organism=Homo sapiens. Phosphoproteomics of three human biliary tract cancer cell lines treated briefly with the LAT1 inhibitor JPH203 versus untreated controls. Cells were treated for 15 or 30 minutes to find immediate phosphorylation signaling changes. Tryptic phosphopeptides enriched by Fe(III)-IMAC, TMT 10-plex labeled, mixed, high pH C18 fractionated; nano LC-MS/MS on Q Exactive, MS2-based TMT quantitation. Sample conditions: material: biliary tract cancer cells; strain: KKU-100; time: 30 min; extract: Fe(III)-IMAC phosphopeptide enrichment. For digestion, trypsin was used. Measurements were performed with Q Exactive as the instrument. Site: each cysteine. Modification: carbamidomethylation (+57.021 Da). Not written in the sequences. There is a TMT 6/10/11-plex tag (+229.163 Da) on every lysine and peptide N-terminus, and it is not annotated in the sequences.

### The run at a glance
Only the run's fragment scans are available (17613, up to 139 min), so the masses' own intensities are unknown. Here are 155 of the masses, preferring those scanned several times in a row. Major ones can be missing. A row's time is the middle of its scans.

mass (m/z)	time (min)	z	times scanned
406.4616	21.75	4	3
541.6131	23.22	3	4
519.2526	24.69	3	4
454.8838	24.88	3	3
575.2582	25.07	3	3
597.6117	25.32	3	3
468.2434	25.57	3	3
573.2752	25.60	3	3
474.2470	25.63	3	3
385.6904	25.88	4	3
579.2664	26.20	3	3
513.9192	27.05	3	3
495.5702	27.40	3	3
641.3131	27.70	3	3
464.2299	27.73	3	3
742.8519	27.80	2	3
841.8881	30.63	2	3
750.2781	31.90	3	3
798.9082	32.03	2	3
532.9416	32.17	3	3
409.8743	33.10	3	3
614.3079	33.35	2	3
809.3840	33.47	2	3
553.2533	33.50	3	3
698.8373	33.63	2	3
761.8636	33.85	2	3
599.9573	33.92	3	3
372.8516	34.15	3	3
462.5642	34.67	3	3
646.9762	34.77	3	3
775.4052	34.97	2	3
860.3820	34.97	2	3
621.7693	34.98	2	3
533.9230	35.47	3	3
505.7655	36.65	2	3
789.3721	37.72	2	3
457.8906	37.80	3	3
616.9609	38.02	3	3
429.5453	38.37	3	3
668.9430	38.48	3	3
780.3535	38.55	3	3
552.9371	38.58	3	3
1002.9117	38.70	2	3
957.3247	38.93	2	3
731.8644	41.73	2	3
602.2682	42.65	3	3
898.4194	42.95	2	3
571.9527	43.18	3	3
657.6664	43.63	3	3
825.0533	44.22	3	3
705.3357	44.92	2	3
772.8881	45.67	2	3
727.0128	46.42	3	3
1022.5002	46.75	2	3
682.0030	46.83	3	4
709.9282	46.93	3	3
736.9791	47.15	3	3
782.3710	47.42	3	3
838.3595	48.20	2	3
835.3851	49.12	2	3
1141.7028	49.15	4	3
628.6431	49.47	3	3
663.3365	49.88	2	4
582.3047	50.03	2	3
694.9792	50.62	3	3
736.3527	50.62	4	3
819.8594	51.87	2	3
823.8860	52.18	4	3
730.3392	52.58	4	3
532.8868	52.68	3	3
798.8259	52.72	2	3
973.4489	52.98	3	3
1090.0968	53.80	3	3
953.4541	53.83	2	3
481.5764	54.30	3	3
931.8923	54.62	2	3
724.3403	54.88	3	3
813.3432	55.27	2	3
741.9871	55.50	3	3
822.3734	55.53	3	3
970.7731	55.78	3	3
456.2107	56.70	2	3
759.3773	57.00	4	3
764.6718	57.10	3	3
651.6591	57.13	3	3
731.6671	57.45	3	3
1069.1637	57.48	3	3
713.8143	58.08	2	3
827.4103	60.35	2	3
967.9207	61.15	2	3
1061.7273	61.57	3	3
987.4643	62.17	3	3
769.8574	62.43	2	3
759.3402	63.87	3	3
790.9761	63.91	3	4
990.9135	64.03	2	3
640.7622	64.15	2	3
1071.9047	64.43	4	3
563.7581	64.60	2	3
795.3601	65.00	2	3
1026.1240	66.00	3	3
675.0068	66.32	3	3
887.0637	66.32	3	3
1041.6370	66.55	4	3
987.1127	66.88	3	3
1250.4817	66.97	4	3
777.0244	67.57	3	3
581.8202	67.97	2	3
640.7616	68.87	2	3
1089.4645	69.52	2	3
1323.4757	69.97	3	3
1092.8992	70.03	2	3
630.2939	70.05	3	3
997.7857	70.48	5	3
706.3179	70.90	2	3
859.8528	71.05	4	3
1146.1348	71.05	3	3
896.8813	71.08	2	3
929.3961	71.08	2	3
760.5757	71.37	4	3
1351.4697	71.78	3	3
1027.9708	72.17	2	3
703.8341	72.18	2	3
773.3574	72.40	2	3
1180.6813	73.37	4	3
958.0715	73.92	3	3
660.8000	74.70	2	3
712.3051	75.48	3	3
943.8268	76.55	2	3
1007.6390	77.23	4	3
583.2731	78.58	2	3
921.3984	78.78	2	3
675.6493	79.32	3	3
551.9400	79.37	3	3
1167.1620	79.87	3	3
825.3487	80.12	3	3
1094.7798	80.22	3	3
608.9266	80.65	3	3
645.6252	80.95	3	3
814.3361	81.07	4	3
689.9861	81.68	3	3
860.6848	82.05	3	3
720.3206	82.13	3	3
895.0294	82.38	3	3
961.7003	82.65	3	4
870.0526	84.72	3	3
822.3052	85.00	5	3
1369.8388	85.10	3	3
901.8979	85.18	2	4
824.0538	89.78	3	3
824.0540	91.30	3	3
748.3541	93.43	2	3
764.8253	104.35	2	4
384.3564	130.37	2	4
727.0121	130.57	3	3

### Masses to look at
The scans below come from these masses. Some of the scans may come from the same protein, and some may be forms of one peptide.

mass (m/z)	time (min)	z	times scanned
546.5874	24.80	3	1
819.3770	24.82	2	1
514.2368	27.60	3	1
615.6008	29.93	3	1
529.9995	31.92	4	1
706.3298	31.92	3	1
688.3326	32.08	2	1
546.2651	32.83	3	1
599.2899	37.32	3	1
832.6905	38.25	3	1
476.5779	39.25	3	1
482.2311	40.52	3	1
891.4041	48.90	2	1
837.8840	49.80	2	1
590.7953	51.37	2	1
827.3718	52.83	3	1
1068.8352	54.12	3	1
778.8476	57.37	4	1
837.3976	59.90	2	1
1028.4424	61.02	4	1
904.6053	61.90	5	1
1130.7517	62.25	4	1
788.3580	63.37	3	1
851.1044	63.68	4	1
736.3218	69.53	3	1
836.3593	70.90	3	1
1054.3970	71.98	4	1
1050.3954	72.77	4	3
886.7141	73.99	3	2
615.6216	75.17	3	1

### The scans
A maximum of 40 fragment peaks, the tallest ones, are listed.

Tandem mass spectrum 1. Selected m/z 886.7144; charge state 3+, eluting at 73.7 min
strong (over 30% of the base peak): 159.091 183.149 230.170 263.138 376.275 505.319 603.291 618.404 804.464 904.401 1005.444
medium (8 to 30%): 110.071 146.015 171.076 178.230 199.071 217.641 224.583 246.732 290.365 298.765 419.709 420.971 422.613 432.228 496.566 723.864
Assignments:
| m/z | ion |
|---|---|
| 376.275 | y1 +K |
| 505.319 | y2 +E |
| 618.404 | y3 +L |
| 804.464 | y5 +GE |
| 432.228 | b2 +DS |
| 603.291 | b4 +GN |
| 904.401 | b6 +WD |
| 1005.444 | b7 +T |
| 159.091 | Imm-W |
| 230.170 | tag ion |
Candidate: DSGNWDTSGS(ph)ELS(ph)EGELEK, 35%; DSGNWDTS(ph)GSELS(ph)EGELEK, 35%; DSGNWDTS(ph)GS(ph)ELSEGELEK, 15%
Source protein: Pre-mRNA-processing factor 40 homolog A (PRPF40A, O75400)

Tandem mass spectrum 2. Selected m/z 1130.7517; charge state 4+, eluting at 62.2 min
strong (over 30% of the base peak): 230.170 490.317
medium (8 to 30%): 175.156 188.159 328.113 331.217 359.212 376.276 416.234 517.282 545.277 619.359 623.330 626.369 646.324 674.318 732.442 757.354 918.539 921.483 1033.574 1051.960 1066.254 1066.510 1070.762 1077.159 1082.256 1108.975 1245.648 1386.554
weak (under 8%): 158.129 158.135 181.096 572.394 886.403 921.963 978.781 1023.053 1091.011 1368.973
Assignments:
| m/z | ion |
|---|---|
| 376.276 | y1 +K |
| 490.317 | y2 +N |
| 619.359 | y3 +E |
| 732.442 | y4 +L |
| 918.539 | y6 +SV |
| 1033.574 | y7 +D |
| 517.282 | y7^2 |
| 1245.648 | y9 +PN(deam) |
| 623.330 | y9^2 |
| 359.212 | b1 +E |
| 416.234 | b2 +G |
| 545.277 | b3 +E |
| 674.318 | b4 +E |
| 757.354 | b5-98 |
| 886.403 | b6-98 |
| 331.217 | a1 |
| 646.324 | a4 |
| 328.113 | internal PN(deam)D |
| 230.170 | tag ion |
Candidate: EGEET(ph)EGSEEDDKENDKT(ph)EEM(ox)PN(deam)DSVLENK, 85%
Source protein: Nuclear autoantigenic sperm protein (NASP, P49321)

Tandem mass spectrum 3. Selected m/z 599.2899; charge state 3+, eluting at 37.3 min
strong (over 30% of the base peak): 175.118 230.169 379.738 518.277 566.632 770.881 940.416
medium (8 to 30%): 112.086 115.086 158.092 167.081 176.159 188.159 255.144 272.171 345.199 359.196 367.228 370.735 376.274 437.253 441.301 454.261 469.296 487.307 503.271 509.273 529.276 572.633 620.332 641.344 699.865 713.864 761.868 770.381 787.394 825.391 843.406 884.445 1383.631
Assignments:
| m/z | ion |
|---|---|
| 175.118 | y1 +R |
| 787.394 | y7 |
| 884.445 | y8 +P |
| 367.228 | b1 +H |
| 454.261 | b2 +S |
| 158.092 | y1-17 |
| 620.332 | b4-98 |
| 359.196 | b5-98^2 |
| 566.632 | parent-98^3 |
| 112.086 | Imm-R-17 |
| 230.169 | tag ion |
Candidate: HSPS(ph)PPPPTPTESR, 95%
Source protein: SWI/SNF complex subunit SMARCC1 (SMARCC1, Q92922)

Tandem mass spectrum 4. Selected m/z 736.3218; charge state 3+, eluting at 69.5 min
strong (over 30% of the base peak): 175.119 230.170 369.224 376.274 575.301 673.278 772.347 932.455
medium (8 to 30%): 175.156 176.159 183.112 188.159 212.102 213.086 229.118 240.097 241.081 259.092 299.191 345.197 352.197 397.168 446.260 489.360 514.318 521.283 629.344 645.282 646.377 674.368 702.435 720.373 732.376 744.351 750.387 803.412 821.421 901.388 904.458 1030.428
Assignments:
| m/z | ion |
|---|---|
| 175.119 | y1 +R |
| 369.224 | y3 +PP |
| 397.168 | b1 +S(ph) |
| 673.278 | b3 +FE |
| 772.347 | b4 +V |
| 901.388 | b5 +E |
| 1030.428 | b6 +E |
| 352.197 | y3-17 |
| 750.387 | y7-98 |
| 446.260 | b2-98 |
| 575.301 | b3-98 |
| 674.368 | b4-98 |
| 803.412 | b5-98 |
| 932.455 | b6-98 |
| 645.282 | a3 |
| 744.351 | a4 |
| 212.102 | internal PN |
| 229.118 | internal EV |
| 241.081 | internal EE-18 |
| 259.092 | internal EE |
| 230.170 | tag ion |
Candidate: S(ph)FEVEEVETPNST(ph)PPR, 60%; S(ph)FEVEEVETPNS(ph)TPPR, 25%; S(ph)FEVEEVET(ph)PNSTPPR, 15%
Source protein: Septin-9 (SEPTIN9, Q9UHD8)

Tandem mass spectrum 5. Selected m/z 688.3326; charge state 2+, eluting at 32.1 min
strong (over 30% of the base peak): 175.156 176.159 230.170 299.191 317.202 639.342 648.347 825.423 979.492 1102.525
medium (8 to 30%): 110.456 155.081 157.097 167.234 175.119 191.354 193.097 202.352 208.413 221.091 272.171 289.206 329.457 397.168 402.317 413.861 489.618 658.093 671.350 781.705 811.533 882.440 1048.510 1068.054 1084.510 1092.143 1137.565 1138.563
Assignments:
| m/z | ion |
|---|---|
| 175.119 | y1 +R |
| 272.171 | y2 +P |
| 671.350 | y6 |
| 825.423 | y8 +PG |
| 882.440 | y9 +G |
| 979.492 | y10 +P |
| 397.168 | b1 +S(ph) |
| 639.342 | parent-98^2 |
| 230.170 | tag ion |
Candidate: S(ph)PGPGPSQSPR, 99%
Source protein: Calmodulin-regulated spectrin-associated protein 3 (CAMSAP3, Q9P1Y5)

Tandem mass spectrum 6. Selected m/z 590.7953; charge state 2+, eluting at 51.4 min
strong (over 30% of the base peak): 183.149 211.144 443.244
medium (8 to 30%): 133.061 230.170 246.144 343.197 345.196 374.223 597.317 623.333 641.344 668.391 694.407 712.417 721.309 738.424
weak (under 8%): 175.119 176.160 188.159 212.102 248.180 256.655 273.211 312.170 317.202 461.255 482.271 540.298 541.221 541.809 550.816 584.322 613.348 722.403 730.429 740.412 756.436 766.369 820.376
Assignments:
| m/z | ion |
|---|---|
| 133.061 | y1 +N |
| 246.144 | y2 +I |
| 343.197 | y3 +P |
| 317.202 | b1 +S |
| 374.223 | b2 +G |
| 541.221 | b3 +S(ph) |
| 623.333 | y6-17 |
| 443.244 | b3-98 |
| 540.298 | b4-98 |
| 641.344 | b5-98 |
| 721.309 | b5-18 |
| 740.412 | b6-98 |
| 820.376 | b6-18 |
| 541.809 | parent-98^2 |
| 230.170 | tag ion |
Candidate: SGS(ph)PTVPIN, 99%
Source protein: Isoform Delta 12 of Calcium/calmodulin-dependent protein kinase type II subunit delta (CAMK2D, Q13557-12)

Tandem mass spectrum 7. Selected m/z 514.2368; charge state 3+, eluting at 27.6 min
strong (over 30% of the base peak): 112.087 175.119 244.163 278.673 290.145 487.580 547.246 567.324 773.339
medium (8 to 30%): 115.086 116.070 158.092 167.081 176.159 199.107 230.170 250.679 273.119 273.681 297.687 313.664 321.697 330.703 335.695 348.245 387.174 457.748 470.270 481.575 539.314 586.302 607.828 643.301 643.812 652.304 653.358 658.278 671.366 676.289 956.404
Assignments:
| m/z | ion |
|---|---|
| 175.119 | y1 +R |
| 290.145 | y2 +D |
| 547.246 | y5 +GAE |
| 676.289 | y6 +E |
| 773.339 | y7 +P |
| 387.174 | y7^2 |
| 244.163 | b2^2 +TR |
| 158.092 | y1-17 |
| 273.119 | y2-17 |
| 658.278 | y6-18 |
| 956.404 | y9-98 |
| 278.673 | b3-98^2 |
| 335.695 | b4-98^2 |
| 481.575 | parent-98^3 |
| 112.087 | Imm-R-17 |
| 230.170 | tag ion |
Candidate: TRS(ph)NPEGAEDR, 95%
Source protein: BRISC and BRCA1-A complex member 1 (BABAM1, Q9NWV8)

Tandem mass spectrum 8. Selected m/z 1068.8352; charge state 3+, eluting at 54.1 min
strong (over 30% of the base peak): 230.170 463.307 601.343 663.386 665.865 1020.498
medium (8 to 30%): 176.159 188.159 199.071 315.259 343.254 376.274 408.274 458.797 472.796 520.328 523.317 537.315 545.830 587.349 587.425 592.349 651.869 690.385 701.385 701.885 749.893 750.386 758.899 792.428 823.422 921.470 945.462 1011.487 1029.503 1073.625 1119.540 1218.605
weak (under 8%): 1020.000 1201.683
Assignments:
| m/z | ion |
|---|---|
| 376.274 | y1 +K |
| 463.307 | y2 +S |
| 520.328 | y3 +G |
| 750.386 | y5 +N(deam)D |
| 343.254 | b1 +L |
| 315.259 | a1 |
| 230.170 | tag ion |
Candidate: LREMEHYFS(ph)QGLS(ph)VQLFN(deam)DGSK, 25%; LREMEHY(ph)FSQGLS(ph)VQLFNDGSK isolated at M+1, 15%; LREMEHY(ph)FS(ph)QGLSVQLFNDGSK isolated at M+1, 10%
Source protein: Phosphoacetylglucosamine mutase (PGM3, O95394), if the peptide is right

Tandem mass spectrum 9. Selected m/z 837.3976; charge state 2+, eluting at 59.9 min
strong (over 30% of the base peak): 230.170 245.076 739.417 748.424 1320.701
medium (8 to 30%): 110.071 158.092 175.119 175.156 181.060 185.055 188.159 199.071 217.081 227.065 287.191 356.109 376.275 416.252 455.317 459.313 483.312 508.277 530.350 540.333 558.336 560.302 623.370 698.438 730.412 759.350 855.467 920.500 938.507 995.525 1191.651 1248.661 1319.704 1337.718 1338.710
Assignments:
| m/z | ion |
|---|---|
| 175.119 | y1 +R |
| 558.336 | y5 |
| 287.191 | b1 +G |
| 483.312 | b3 +PV |
| 540.333 | b4 +G |
| 158.092 | y1-17 |
| 855.467 | y8-98 |
| 623.370 | b5-98 |
| 455.317 | a3 |
| 230.170 | tag ion |
Candidate: GPVGT(ph)VS(ph)EAQLAR, 99%
Source protein: Myoferlin (MYOF, Q9NZM1)

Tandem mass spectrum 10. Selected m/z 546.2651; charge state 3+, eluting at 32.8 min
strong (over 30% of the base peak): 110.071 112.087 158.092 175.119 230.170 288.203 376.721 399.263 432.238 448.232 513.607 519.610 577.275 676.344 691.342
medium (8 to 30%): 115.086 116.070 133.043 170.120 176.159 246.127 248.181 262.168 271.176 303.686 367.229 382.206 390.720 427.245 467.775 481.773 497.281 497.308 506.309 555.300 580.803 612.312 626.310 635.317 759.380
Assignments:
| m/z | ion |
|---|---|
| 175.119 | y1 +R |
| 288.203 | y2 +L |
| 448.232 | y3 +C |
| 577.275 | y4 +E |
| 676.344 | y5 +V |
| 367.229 | b1 +H |
| 262.168 | b2^2 +R |
| 390.720 | b4^2 +QE |
| 158.092 | y1-17 |
| 271.176 | y2-17 |
| 759.380 | y6-98 |
| 382.206 | b4-17^2 |
| 432.238 | b5-98^2 |
| 481.773 | b6-98^2 |
| 626.310 | b8-98^2 |
| 513.607 | parent-98^3 |
| 110.071 | Imm-H |
| 112.087 | Imm-R-17 |
| 133.043 | Imm-C(cam) |
| 230.170 | tag ion |
Candidate: HRQET(ph)VECLR, 99%
Source protein: Isoform 9 of Calcium/calmodulin-dependent protein kinase type II subunit gamma (CAMK2G, Q13555-9) (or a close relative)

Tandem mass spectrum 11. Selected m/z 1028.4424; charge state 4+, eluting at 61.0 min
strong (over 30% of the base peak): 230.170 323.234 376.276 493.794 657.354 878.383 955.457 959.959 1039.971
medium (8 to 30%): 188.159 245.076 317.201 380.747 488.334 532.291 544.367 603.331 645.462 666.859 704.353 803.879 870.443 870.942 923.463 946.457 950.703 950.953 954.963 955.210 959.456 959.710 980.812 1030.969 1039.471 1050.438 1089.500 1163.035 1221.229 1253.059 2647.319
Assignments:
| m/z | ion |
|---|---|
| 376.276 | y1 +K |
| 645.462 | y3 +LR |
| 323.234 | y3^2 |
| 380.747 | y4^2 +D |
| 493.794 | y6^2 +PE |
| 317.201 | b1 +S |
| 532.291 | b3 +NT |
| 603.331 | b4 +A |
| 878.383 | b6 +CD |
| 1050.438 | b8 +GD |
| 704.353 | b9^2 +K |
| 657.354 | y10-98^2 |
| 1039.471 | b15-98^2 |
| 245.076 | internal ED |
| 230.170 | tag ion |
| 1039.971 | b15-98^2 13C |
Candidate: SNTACDGDKES(ph)EVEDVET(ph)DSGNS(ph)PEDLRK, 70%; SNTACDGDKES(ph)EVEDVET(ph)DS(ph)GNSPEDLRK, 15%; SNTACDGDKES(ph)EVEDVETDS(ph)GNS(ph)PEDLRK, 5%
Source protein: Mesoderm induction early response protein 3 (MIER3, Q7Z3K6)

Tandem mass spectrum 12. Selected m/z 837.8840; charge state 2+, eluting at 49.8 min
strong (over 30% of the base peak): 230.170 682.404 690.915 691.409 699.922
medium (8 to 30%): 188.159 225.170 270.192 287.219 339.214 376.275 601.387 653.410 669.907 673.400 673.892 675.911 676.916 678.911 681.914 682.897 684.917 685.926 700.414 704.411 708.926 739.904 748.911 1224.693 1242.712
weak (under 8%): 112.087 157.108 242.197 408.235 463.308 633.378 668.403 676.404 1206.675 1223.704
Assignments: nothing assigned
Candidate: unassigned

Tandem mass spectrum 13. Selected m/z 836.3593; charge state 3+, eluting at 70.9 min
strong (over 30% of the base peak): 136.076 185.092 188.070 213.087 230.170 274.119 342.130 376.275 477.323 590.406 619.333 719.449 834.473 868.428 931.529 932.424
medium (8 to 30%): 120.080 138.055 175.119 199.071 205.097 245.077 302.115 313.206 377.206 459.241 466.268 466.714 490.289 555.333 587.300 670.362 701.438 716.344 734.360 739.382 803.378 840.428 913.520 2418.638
Assignments:
| m/z | ion |
|---|---|
| 376.275 | y1 +K |
| 477.323 | y2 +T |
| 590.406 | y3 +L |
| 719.449 | y4 +E |
| 834.473 | y5 +D |
| 931.529 | y6 +P |
| 466.268 | y6^2 |
| 377.206 | b1 +M(ox) |
| 490.289 | b2 +L |
| 619.333 | b3 +E |
| 734.360 | b4 +D |
| 701.438 | y4-18 |
| 913.520 | y6-18 |
| 555.333 | b3-64 |
| 670.362 | b4-64 |
| 716.344 | b4-18 |
| 803.378 | b5-98 |
| 932.424 | b6-98 |
| 185.092 | internal PD-28 |
| 213.087 | internal PD |
| 245.077 | internal ED |
| 342.130 | internal EPD |
| 136.076 | Imm-Y |
| 230.170 | tag ion |
Candidate: M(ox)LEDS(ph)ESS(ph)YEPDELTK, 45%; M(ox)LEDS(ph)ES(ph)SYEPDELTK, 40%; M(ox)LEDS(ph)ESSY(ph)EPDELTK, 15%
Source protein: Neogenin (NEO1, Q92859)

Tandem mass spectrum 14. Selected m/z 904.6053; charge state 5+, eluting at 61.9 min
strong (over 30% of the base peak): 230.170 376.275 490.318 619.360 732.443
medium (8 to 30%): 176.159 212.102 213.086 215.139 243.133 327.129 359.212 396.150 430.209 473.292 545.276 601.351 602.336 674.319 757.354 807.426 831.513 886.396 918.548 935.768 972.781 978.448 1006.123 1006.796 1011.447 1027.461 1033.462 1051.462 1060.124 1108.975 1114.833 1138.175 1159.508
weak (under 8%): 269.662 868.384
Assignments:
| m/z | ion |
|---|---|
| 376.275 | y1 +K |
| 490.318 | y2 +N |
| 619.360 | y3 +E |
| 732.443 | y4 +L |
| 831.513 | y5 +V |
| 918.548 | y6 +S |
| 359.212 | b1 +E |
| 545.276 | b3 +GE |
| 674.319 | b4 +E |
| 473.292 | y2-17 |
| 601.351 | y3-18 |
| 602.336 | y3-17 |
| 757.354 | b5-98 |
| 886.396 | b6-98 |
| 212.102 | internal PN |
| 215.139 | internal LE-28 |
| 243.133 | internal LE |
| 327.129 | internal PND |
| 230.170 | tag ion |
Candidate: EGEET(ph)EGSEEDDKENDKT(ph)EEM(ox)PNDSVLENK, 30%; EGEET(ph)EGS(ph)EEDDKENDKTEEM(ox)PNDSVLENK, 30%; EGEETEGS(ph)EEDDKENDKT(ph)EEM(ox)PNDSVLENK, 20%
Source protein: Nuclear autoantigenic sperm protein (NASP, P49321), if the peptide is right

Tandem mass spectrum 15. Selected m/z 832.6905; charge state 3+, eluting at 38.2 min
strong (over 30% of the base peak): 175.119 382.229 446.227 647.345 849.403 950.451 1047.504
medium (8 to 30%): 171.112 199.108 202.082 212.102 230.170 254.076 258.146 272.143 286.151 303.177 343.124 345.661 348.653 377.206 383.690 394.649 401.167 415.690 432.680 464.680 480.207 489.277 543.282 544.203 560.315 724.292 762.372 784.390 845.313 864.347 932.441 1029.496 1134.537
Assignments:
| m/z | ion |
|---|---|
| 175.119 | y1 +R |
| 303.177 | y2 +Q |
| 489.277 | y4 +SV |
| 560.315 | y5 +A |
| 647.345 | y6 +S |
| 762.372 | y7 +D |
| 849.403 | y8 +S |
| 950.451 | y9 +T |
| 1047.504 | y10 +P |
| 1134.537 | y11 +S |
| 377.206 | b1 +M(ox) |
| 544.203 | b2 +S(ph) |
| 845.313 | b5 +PM(ox)G |
| 286.151 | y2-17 |
| 932.441 | y9-18 |
| 1029.496 | y10-18 |
| 446.227 | b2-98 |
| 480.207 | b2-64 |
| 543.282 | b3-98 |
| 724.292 | b4-64 |
| 171.112 | internal PT-28 |
| 199.108 | internal PT |
| 202.082 | internal SN |
| 258.146 | internal ASV |
| 401.167 | internal PTSD |
| 230.170 | tag ion |
Candidate: M(ox)S(ph)PM(ox)GTASGSNSPTSDSASVQR, 99%
Source protein: AN1-type zinc finger protein 5 (ZFAND5, O76080)

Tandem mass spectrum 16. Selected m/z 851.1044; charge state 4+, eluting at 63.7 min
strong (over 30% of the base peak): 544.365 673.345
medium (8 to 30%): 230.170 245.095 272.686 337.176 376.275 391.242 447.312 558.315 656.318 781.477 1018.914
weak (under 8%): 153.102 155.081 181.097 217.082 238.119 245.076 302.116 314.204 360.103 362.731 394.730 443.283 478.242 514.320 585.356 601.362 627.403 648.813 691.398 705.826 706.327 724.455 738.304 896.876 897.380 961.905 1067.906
Assignments:
| m/z | ion |
|---|---|
| 376.275 | y1 +K |
| 447.312 | y2 +A |
| 544.365 | y3 +P |
| 272.686 | y3^2 |
| 691.398 | y4 +M(ox) |
| 394.730 | y5^2 +P |
| 558.315 | b3 +GRD |
| 673.345 | b4 +D |
| 337.176 | b4^2 |
| 478.242 | b7^2 +PGQ |
| 627.403 | y4-64 |
| 724.455 | y5-64 |
| 362.731 | y5-64^2 |
| 781.477 | y6-64 |
| 656.318 | b4-17 |
| 705.826 | b11-98^2 |
| 155.081 | internal PG |
| 217.082 | internal ED-28 |
| 245.076 | internal ED |
| 245.095 | internal PM(ox) |
| 302.116 | internal GPM(ox) |
| 360.103 | internal DED |
| 230.170 | tag ion |
| 706.327 | b11-98^2 13C |
Candidate: GRDDPGQQET(ph)DS(ph)S(ph)EDEDIIGPM(ox)PAK, 85%
Source protein: GPALPP motifs-containing protein 1 (GPALPP1, Q8IXQ4)

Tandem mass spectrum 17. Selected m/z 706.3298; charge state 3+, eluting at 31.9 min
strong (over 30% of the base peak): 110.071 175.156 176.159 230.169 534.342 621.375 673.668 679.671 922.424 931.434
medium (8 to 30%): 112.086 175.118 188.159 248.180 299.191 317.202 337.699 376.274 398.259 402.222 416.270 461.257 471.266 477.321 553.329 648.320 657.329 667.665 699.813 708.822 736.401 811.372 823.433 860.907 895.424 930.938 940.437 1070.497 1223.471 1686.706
Assignments:
| m/z | ion |
|---|---|
| 376.274 | y1 +K |
| 477.321 | y2 +T |
| 534.342 | y3 +G |
| 621.375 | y4 +S |
| 736.401 | y5 +D |
| 823.433 | y6 +S |
| 317.202 | b1 +S |
| 416.270 | b2 +V |
| 553.329 | b3 +H |
| 398.259 | b2-18 |
| 699.813 | b10-98^2 |
| 673.668 | parent-98^3 |
| 110.071 | Imm-H |
| 112.086 | Imm-R-17 |
| 230.169 | tag ion |
Candidate: SVHREES(ph)CSDSGTK, 70%; S(ph)VHREESCSDSGTK, 20%; SVHREESCS(ph)DSGTK, 5%
Source protein: Calmodulin-regulated spectrin-associated protein 1 (CAMSAP1, Q5T5Y3)

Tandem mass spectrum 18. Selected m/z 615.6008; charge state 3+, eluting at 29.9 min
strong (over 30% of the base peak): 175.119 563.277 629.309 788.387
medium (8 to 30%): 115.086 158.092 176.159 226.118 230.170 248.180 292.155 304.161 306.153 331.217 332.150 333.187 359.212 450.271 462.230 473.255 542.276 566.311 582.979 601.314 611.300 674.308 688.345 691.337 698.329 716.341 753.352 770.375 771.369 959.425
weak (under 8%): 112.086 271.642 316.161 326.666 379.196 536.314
Assignments:
| m/z | ion |
|---|---|
| 175.119 | y1 +R |
| 333.187 | y3 +GT |
| 462.230 | y4 +E |
| 563.277 | y5 +T |
| 691.337 | y6 +Q |
| 788.387 | y7 +P |
| 359.212 | b1 +E |
| 473.255 | b2 +N |
| 158.092 | y1-17 |
| 316.161 | y3-17 |
| 674.308 | y6-17 |
| 770.375 | y7-18 |
| 771.369 | y7-17 |
| 542.276 | b3-98 |
| 629.309 | b4-98 |
| 716.341 | b5-98 |
| 959.425 | b7-98 |
| 331.217 | a1 |
| 226.118 | internal PQ |
| 112.086 | Imm-R-17 |
| 230.170 | tag ion |
Candidate: ENS(ph)SSQDPQTEGTR, 85%; ENSS(ph)SQDPQTEGTR, 5%; ENSSS(ph)QDPQTEGTR, 5%
Source protein: Poliovirus receptor (PVR, P15151)

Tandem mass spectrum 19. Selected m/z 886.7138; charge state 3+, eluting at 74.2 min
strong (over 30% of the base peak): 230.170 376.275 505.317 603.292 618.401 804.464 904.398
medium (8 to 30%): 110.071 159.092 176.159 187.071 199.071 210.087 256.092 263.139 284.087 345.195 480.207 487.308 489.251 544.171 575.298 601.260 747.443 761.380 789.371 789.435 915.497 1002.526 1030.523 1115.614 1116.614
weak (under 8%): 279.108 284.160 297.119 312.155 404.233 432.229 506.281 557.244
Assignments:
| m/z | ion |
|---|---|
| 376.275 | y1 +K |
| 505.317 | y2 +E |
| 618.401 | y3 +L |
| 747.443 | y4 +E |
| 804.464 | y5 +G |
| 345.195 | b1 +D |
| 432.229 | b2 +S |
| 489.251 | b3 +G |
| 603.292 | b4 +N |
| 789.371 | b5 +W |
| 904.398 | b6 +D |
| 487.308 | y2-18 |
| 915.497 | y6-18 |
| 1002.526 | y7-98 |
| 1115.614 | y8-98 |
| 404.233 | a2 |
| 575.298 | a4 |
| 761.380 | a5 |
| 187.071 | internal EG |
| 159.092 | Imm-W |
| 230.170 | tag ion |
| 1116.614 | y8-98 13C |
Candidate: DSGNWDTS(ph)GSELS(ph)EGELEK, 50%; DSGNWDTSGS(ph)ELS(ph)EGELEK, 25%; DSGNWDT(ph)SGSELS(ph)EGELEK, 20%
Source protein: Pre-mRNA-processing factor 40 homolog A (PRPF40A, O75400)

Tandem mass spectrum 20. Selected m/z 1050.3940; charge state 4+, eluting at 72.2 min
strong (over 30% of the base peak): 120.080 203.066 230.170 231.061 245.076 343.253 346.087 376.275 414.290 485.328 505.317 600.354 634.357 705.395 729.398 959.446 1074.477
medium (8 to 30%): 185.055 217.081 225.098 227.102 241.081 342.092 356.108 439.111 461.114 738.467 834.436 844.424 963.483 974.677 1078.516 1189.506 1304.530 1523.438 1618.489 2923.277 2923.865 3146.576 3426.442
Assignments: nothing assigned
Candidate: unidentified

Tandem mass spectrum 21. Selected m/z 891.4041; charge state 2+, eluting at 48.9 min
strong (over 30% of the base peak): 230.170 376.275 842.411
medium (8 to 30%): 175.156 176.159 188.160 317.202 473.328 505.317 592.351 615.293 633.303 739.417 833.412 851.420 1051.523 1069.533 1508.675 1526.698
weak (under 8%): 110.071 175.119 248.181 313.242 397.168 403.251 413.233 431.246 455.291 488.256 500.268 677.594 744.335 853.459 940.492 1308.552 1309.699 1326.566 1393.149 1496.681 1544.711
Assignments:
| m/z | ion |
|---|---|
| 376.275 | y1 +K |
| 505.317 | y2 +E |
| 592.351 | y3 +S |
| 739.417 | y4 +F |
| 853.459 | y5 +N |
| 940.492 | y6 +S |
| 1069.533 | y7 +E |
| 317.202 | b1 +S |
| 431.246 | b2 +N |
| 1051.523 | y7-18 |
| 413.233 | b2-18 |
| 500.268 | b3-98 |
| 615.293 | b4-98 |
| 744.335 | b5-98 |
| 1308.552 | b10-98 |
| 403.251 | a2 |
| 842.411 | parent-98^2 |
| 230.170 | tag ion |
Candidate: SNS(ph)DESNFSEK, 95%
Source protein: B-cell lymphoma/leukemia 10 (BCL10, O95999)

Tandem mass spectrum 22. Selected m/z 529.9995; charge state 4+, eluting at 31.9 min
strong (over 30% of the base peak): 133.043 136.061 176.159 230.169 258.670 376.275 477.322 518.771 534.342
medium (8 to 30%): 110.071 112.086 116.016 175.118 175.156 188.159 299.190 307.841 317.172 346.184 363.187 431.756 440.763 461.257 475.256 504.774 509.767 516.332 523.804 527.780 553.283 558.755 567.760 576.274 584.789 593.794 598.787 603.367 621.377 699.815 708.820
Assignments:
| m/z | ion |
|---|---|
| 376.275 | y1 +K |
| 477.322 | y2 +T |
| 534.342 | y3 +G |
| 621.377 | y4 +S |
| 567.760 | b7^2 |
| 516.332 | y3-18 |
| 258.670 | y3-18^2 |
| 603.367 | y4-18 |
| 475.256 | b6-98^2 |
| 518.771 | b7-98^2 |
| 558.755 | b7-18^2 |
| 598.787 | b8-98^2 |
| 699.815 | b10-98^2 |
| 110.071 | Imm-H |
| 112.086 | Imm-R-17 |
| 133.043 | Imm-C(cam) |
| 230.169 | tag ion |
Candidate: S(ph)VHREESCSDSGTK, 98%
Source protein: Calmodulin-regulated spectrin-associated protein 1 (CAMSAP1, Q5T5Y3)

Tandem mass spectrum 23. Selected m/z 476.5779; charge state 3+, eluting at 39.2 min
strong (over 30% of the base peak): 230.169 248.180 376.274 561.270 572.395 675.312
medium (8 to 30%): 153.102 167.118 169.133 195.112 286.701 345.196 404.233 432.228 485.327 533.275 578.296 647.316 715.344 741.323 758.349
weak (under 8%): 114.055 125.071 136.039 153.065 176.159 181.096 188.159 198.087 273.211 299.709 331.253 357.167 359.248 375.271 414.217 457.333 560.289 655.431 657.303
Assignments:
| m/z | ion |
|---|---|
| 376.274 | y1 +K |
| 572.395 | y3 +PV |
| 286.701 | y3^2 |
| 345.196 | b1 +D |
| 432.228 | b2 +S |
| 561.270 | b3 +E |
| 675.312 | b4 +N |
| 359.248 | y1-17 |
| 457.333 | y2-18 |
| 655.431 | y4-98 |
| 414.217 | b2-18 |
| 657.303 | b4-18 |
| 758.349 | b5-98 |
| 404.233 | a2 |
| 533.275 | a3 |
| 647.316 | a4 |
| 230.169 | tag ion |
Candidate: DSENT(ph)PVK, 99%
Source protein: SWI/SNF complex subunit SMARCC1 (SMARCC1, Q92922)

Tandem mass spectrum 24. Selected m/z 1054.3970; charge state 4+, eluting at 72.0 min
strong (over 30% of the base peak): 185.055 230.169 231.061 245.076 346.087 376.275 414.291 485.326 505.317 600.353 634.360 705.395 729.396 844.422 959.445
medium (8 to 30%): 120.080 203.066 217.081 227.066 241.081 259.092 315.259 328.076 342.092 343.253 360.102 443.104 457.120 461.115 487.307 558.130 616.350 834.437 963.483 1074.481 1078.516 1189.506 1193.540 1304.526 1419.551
Assignments: nothing assigned
Candidate: not identified

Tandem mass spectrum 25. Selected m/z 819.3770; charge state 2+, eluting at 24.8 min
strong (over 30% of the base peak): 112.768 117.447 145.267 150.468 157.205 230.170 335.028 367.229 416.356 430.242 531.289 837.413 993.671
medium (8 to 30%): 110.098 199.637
Assignments:
| m/z | ion |
|---|---|
| 531.289 | y5 |
| 367.229 | b1 +H |
| 230.170 | tag ion |
Candidate: HTNPSSSS(ph)PGTRT, 45%
Source protein: Transforming growth factor-beta receptor-associated protein 1 (TGFBRAP1, Q8WUH2), if the peptide is right

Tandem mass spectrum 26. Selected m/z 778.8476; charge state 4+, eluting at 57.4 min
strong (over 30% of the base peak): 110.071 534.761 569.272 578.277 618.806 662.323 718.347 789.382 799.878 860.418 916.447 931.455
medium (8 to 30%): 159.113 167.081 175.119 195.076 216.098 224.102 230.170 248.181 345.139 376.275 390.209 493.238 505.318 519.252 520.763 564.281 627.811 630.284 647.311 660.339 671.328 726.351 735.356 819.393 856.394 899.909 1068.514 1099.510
Assignments:
| m/z | ion |
|---|---|
| 175.119 | y1 +R |
| 390.209 | y3 +SQ |
| 519.252 | y4 +E |
| 647.311 | y5 +Q |
| 718.347 | y6 +A |
| 819.393 | y7 +T |
| 916.447 | y8 +P |
| 660.339 | b4 |
| 789.382 | b5 +E |
| 860.418 | b6 +A |
| 931.455 | b7 +A |
| 1068.514 | b8 +H |
| 534.761 | b8^2 |
| 578.277 | b9^2 +S |
| 627.811 | b10^2 +V |
| 671.328 | b11^2 +S |
| 735.356 | b12^2 +Q |
| 799.878 | b13^2 +E |
| 630.284 | y5-17 |
| 493.238 | y9-98^2 |
| 1099.510 | y10-98 |
| 569.272 | b9-18^2 |
| 618.806 | b10-18^2 |
| 662.323 | b11-18^2 |
| 726.351 | b12-18^2 |
| 856.394 | b14-18^2 |
| 899.909 | b15-18^2 |
| 216.098 | internal SQ |
| 345.139 | internal SQE |
| 110.071 | Imm-H |
| 230.170 | tag ion |
Candidate: AETEEAAHSVSQEMSVNS(ph)PTAQESQR, 98%
Source protein: Zinc finger and BTB domain-containing protein 40 (ZBTB40, Q9NUA8)

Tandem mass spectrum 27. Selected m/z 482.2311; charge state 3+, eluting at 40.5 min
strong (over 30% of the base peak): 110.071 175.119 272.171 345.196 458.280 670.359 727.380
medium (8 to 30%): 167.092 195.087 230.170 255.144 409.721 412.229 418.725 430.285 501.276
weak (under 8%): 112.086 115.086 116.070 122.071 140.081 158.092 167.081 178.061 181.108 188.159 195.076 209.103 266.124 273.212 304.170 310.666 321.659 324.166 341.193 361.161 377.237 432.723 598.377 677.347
Assignments:
| m/z | ion |
|---|---|
| 175.119 | y1 +R |
| 272.171 | y2 +P |
| 345.196 | b1 +D |
| 458.280 | b2 +L |
| 670.359 | b4 +PD |
| 727.380 | b5 +G |
| 432.723 | b6^2 +H |
| 158.092 | y1-17 |
| 255.144 | y2-17 |
| 341.193 | y3-98 |
| 412.229 | y4-98 |
| 310.666 | y6-98^2 |
| 677.347 | y7-98 |
| 430.285 | a2 |
| 167.092 | internal GH-28 |
| 181.108 | internal HA-28 |
| 195.087 | internal GH |
| 209.103 | internal HA |
| 266.124 | internal GHA |
| 110.071 | Imm-H |
| 112.086 | Imm-R-17 |
| 230.170 | tag ion |
Candidate: DLPDGHAAS(ph)PR, 99%
Source protein: Calmodulin-regulated spectrin-associated protein 3 (CAMSAP3, Q9P1Y5)

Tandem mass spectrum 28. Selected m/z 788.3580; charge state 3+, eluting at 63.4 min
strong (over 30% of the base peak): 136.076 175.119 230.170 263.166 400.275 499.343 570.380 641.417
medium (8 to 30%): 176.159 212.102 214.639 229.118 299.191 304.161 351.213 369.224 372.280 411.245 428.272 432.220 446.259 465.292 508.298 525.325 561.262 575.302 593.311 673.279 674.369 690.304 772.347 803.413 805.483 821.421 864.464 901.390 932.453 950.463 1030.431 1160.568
Assignments:
| m/z | ion |
|---|---|
| 175.119 | y1 +R |
| 428.272 | y3 +PR |
| 214.639 | y3^2 |
| 525.325 | y4 +P |
| 263.166 | y4^2 |
| 673.279 | b3 +S(ph)FE |
| 772.347 | b4 +V |
| 901.390 | b5 +E |
| 1030.431 | b6 +E |
| 411.245 | y3-17 |
| 508.298 | y4-17 |
| 446.259 | b2-98 |
| 575.302 | b3-98 |
| 674.369 | b4-98 |
| 803.413 | b5-98 |
| 932.453 | b6-98 |
| 1160.568 | b8-98 |
| 212.102 | internal PN |
| 229.118 | internal EV |
| 351.213 | internal PPR |
| 230.170 | tag ion |
Candidate: S(ph)FEVEEVETPNST(ph)PPRR, 70%; S(ph)FEVEEVET(ph)PNSTPPRR, 15%; S(ph)FEVEEVETPNS(ph)TPPRR, 10%
Source protein: Septin-9 (SEPTIN9, Q9UHD8)

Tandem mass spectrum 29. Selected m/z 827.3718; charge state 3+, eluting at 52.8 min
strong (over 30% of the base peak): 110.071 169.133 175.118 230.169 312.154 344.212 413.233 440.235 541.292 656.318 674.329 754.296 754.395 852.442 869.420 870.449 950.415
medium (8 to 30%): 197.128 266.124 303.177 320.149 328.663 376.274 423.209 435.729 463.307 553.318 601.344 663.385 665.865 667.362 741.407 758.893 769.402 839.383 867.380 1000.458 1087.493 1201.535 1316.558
Assignments:
| m/z | ion |
|---|---|
| 175.118 | y1 +R |
| 303.177 | y2 +Q |
| 440.235 | y3 +H |
| 553.318 | y4 +I |
| 667.362 | y5 +N |
| 754.395 | y6 +S |
| 869.420 | y7 +D |
| 1000.458 | y8 +M |
| 1087.493 | y9 +S |
| 1201.535 | y10 +N |
| 1316.558 | y11 +D |
| 344.212 | b1 +N |
| 754.296 | b4 +S(ph)QD |
| 867.380 | b5 +I |
| 423.209 | y3-17 |
| 413.233 | b2-98 |
| 541.292 | b3-98 |
| 656.318 | b4-98 |
| 769.402 | b5-98 |
| 870.449 | b6-98 |
| 950.415 | b6-18 |
| 839.383 | a5 |
| 169.133 | internal PV-28 |
| 197.128 | internal PV |
| 266.124 | internal HQ |
| 312.154 | internal PVD |
| 110.071 | Imm-H |
| 230.169 | tag ion |
Candidate: NS(ph)QDITPVDNSMDSNIHQR, 99%
Source protein: Neogenin (NEO1, Q92859)

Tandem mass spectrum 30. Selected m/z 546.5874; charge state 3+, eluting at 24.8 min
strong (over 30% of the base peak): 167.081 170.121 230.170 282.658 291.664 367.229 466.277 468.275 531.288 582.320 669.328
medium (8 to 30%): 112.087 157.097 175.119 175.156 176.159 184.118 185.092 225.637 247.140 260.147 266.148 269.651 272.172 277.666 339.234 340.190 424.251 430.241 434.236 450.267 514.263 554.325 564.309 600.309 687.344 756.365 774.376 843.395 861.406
Assignments:
| m/z | ion |
|---|---|
| 434.236 | y4 |
| 531.288 | y5 +P |
| 266.148 | y5^2 |
| 367.229 | b1 +H |
| 184.118 | b1^2 |
| 468.275 | b2 +T |
| 582.320 | b3 +N |
| 291.664 | b3^2 |
| 340.190 | b4^2 +P |
| 514.263 | y5-17 |
| 600.309 | y6-98 |
| 687.344 | y7-98 |
| 774.376 | y8-98 |
| 861.406 | y9-98 |
| 450.267 | b2-18 |
| 225.637 | b2-18^2 |
| 564.309 | b3-18 |
| 282.658 | b3-18^2 |
| 339.234 | a1 |
| 554.325 | a3 |
| 157.097 | internal PS-28 |
| 167.081 | internal PS-18 |
| 185.092 | internal PS |
| 112.087 | Imm-R-17 |
| 230.170 | tag ion |
Candidate: HTNPSSSS(ph)PGTRT, 90%; HTNPSSS(ph)SPGTRT, 5%
Source protein: Transforming growth factor-beta receptor-associated protein 1 (TGFBRAP1, Q8WUH2)

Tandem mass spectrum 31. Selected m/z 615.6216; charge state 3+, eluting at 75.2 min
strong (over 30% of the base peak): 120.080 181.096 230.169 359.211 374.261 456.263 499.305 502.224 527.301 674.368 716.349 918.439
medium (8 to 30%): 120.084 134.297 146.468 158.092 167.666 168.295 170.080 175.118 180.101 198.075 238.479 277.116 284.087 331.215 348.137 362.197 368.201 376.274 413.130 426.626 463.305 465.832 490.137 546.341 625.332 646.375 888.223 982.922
Assignments:
| m/z | ion |
|---|---|
| 175.118 | y1 +R |
| 359.211 | b1 +E |
| 456.263 | b2 +P |
| 527.301 | b3 +A |
| 674.368 | b4 +F |
| 918.439 | b6 +ED |
| 158.092 | y1-17 |
| 502.224 | y4-98 |
| 348.137 | y5-18^2 |
| 716.349 | y6-98 |
| 331.215 | a1 |
| 499.305 | a3 |
| 646.375 | a4 |
| 277.116 | internal FE |
| 120.080 | Imm-F |
| 230.169 | tag ion |
Candidate: EPAFEDITLES(ph)ER, 80%; EPAFEDIT(ph)LESER, 5%
Source protein: Pre-mRNA-processing factor 40 homolog A (PRPF40A, O75400)

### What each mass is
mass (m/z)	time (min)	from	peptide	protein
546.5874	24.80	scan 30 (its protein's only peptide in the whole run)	HTNPSSSS(ph)PGTRT (site uncertain)	TGFBRAP1 (rests on one peptide)
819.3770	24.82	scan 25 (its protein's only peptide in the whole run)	HTNPSSSS(ph)PGTRT (only a guess)	TGFBRAP1, if the peptide is right (rests on one peptide)
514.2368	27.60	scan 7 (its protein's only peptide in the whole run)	TRS(ph)NPEGAEDR	BABAM1 (rests on one peptide)
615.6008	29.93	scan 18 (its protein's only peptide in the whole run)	ENS(ph)SSQDPQTEGTR (site uncertain)	PVR (rests on one peptide)
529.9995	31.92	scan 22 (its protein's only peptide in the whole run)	S(ph)VHREESCSDSGTK	CAMSAP1 (rests on one peptide)
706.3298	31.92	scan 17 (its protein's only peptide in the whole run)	SVHREES(ph)CSDSGTK (site uncertain)	CAMSAP1 (rests on one peptide)
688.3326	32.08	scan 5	S(ph)PGPGPSQSPR	CAMSAP3
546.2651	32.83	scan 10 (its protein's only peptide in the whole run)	HRQET(ph)VECLR	CAMK2G (or a close relative) (rests on one peptide)
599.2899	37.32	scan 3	HSPS(ph)PPPPTPTESR	SMARCC1
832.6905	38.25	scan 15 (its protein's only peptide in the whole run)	M(ox)S(ph)PM(ox)GTASGSNSPTSDSASVQR	ZFAND5 (rests on one peptide)
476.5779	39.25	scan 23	DSENT(ph)PVK	SMARCC1
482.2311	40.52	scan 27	DLPDGHAAS(ph)PR	CAMSAP3
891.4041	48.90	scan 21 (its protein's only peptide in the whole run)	SNS(ph)DESNFSEK	BCL10 (rests on one peptide)
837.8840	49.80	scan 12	no label	-
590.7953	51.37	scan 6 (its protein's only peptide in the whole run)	SGS(ph)PTVPIN	CAMK2D (rests on one peptide)
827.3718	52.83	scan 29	NS(ph)QDITPVDNSMDSNIHQR	NEO1
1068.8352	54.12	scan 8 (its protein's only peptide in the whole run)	LREMEHYFS(ph)QGLS(ph)VQLFN(deam)DGSK (only a guess)	PGM3, if the peptide is right (rests on one peptide)
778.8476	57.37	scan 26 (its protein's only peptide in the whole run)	AETEEAAHSVSQEMSVNS(ph)PTAQESQR	ZBTB40 (rests on one peptide)
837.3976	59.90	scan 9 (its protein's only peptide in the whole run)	GPVGT(ph)VS(ph)EAQLAR	MYOF (rests on one peptide)
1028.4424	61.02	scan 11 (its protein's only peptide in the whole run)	SNTACDGDKES(ph)EVEDVET(ph)DSGNS(ph)PEDLRK (site uncertain)	MIER3 (rests on one peptide)
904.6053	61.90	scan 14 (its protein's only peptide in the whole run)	EGEET(ph)EGSEEDDKENDKT(ph)EEM(ox)PNDSVLENK (only a guess)	NASP, if the peptide is right (rests on one peptide)
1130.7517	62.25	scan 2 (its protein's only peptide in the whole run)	EGEET(ph)EGSEEDDKENDKT(ph)EEM(ox)PN(deam)DSVLENK	NASP (rests on one peptide)
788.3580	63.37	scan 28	S(ph)FEVEEVETPNST(ph)PPRR (site uncertain)	SEPTIN9
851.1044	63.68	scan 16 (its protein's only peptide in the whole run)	GRDDPGQQET(ph)DS(ph)S(ph)EDEDIIGPM(ox)PAK	GPALPP1 (rests on one peptide)
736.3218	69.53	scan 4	S(ph)FEVEEVETPNST(ph)PPR (site uncertain)	SEPTIN9
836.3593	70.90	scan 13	M(ox)LEDS(ph)ESS(ph)YEPDELTK (site uncertain)	NEO1
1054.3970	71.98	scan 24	no label	-
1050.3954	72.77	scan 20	no label	-
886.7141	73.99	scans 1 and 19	DSGNWDTS(ph)GSELS(ph)EGELEK (site uncertain)	PRPF40A
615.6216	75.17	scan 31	EPAFEDITLES(ph)ER (site uncertain)	PRPF40A

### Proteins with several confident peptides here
- Scans 1, 19 and 31: 2 peptides of Pre-mRNA-processing factor 40 homolog A (PRPF40A, O75400). These scans cover residues 777-789 and 926-944 of its 957 residues.
- Scans 3 and 23: 2 peptides of SWI/SNF complex subunit SMARCC1 (SMARCC1, Q92922). These scans cover residues 327-340 and 394-401 of its 1105 residues.
- Scans 4 and 28: 2 peptides of Septin-9 (SEPTIN9, Q9UHD8). These scans cover residues 30-46 of its 586 residues.
- Scans 5 and 27: 2 peptides of Calmodulin-regulated spectrin-associated protein 3 (CAMSAP3, Q9P1Y5). These scans cover residues 326-336 and 769-779 of its 1249 residues.
- Scans 13 and 29: 2 peptides of Neogenin (NEO1, Q92859). These scans cover residues 1193-1211 and 1428-1443 of its 1461 residues.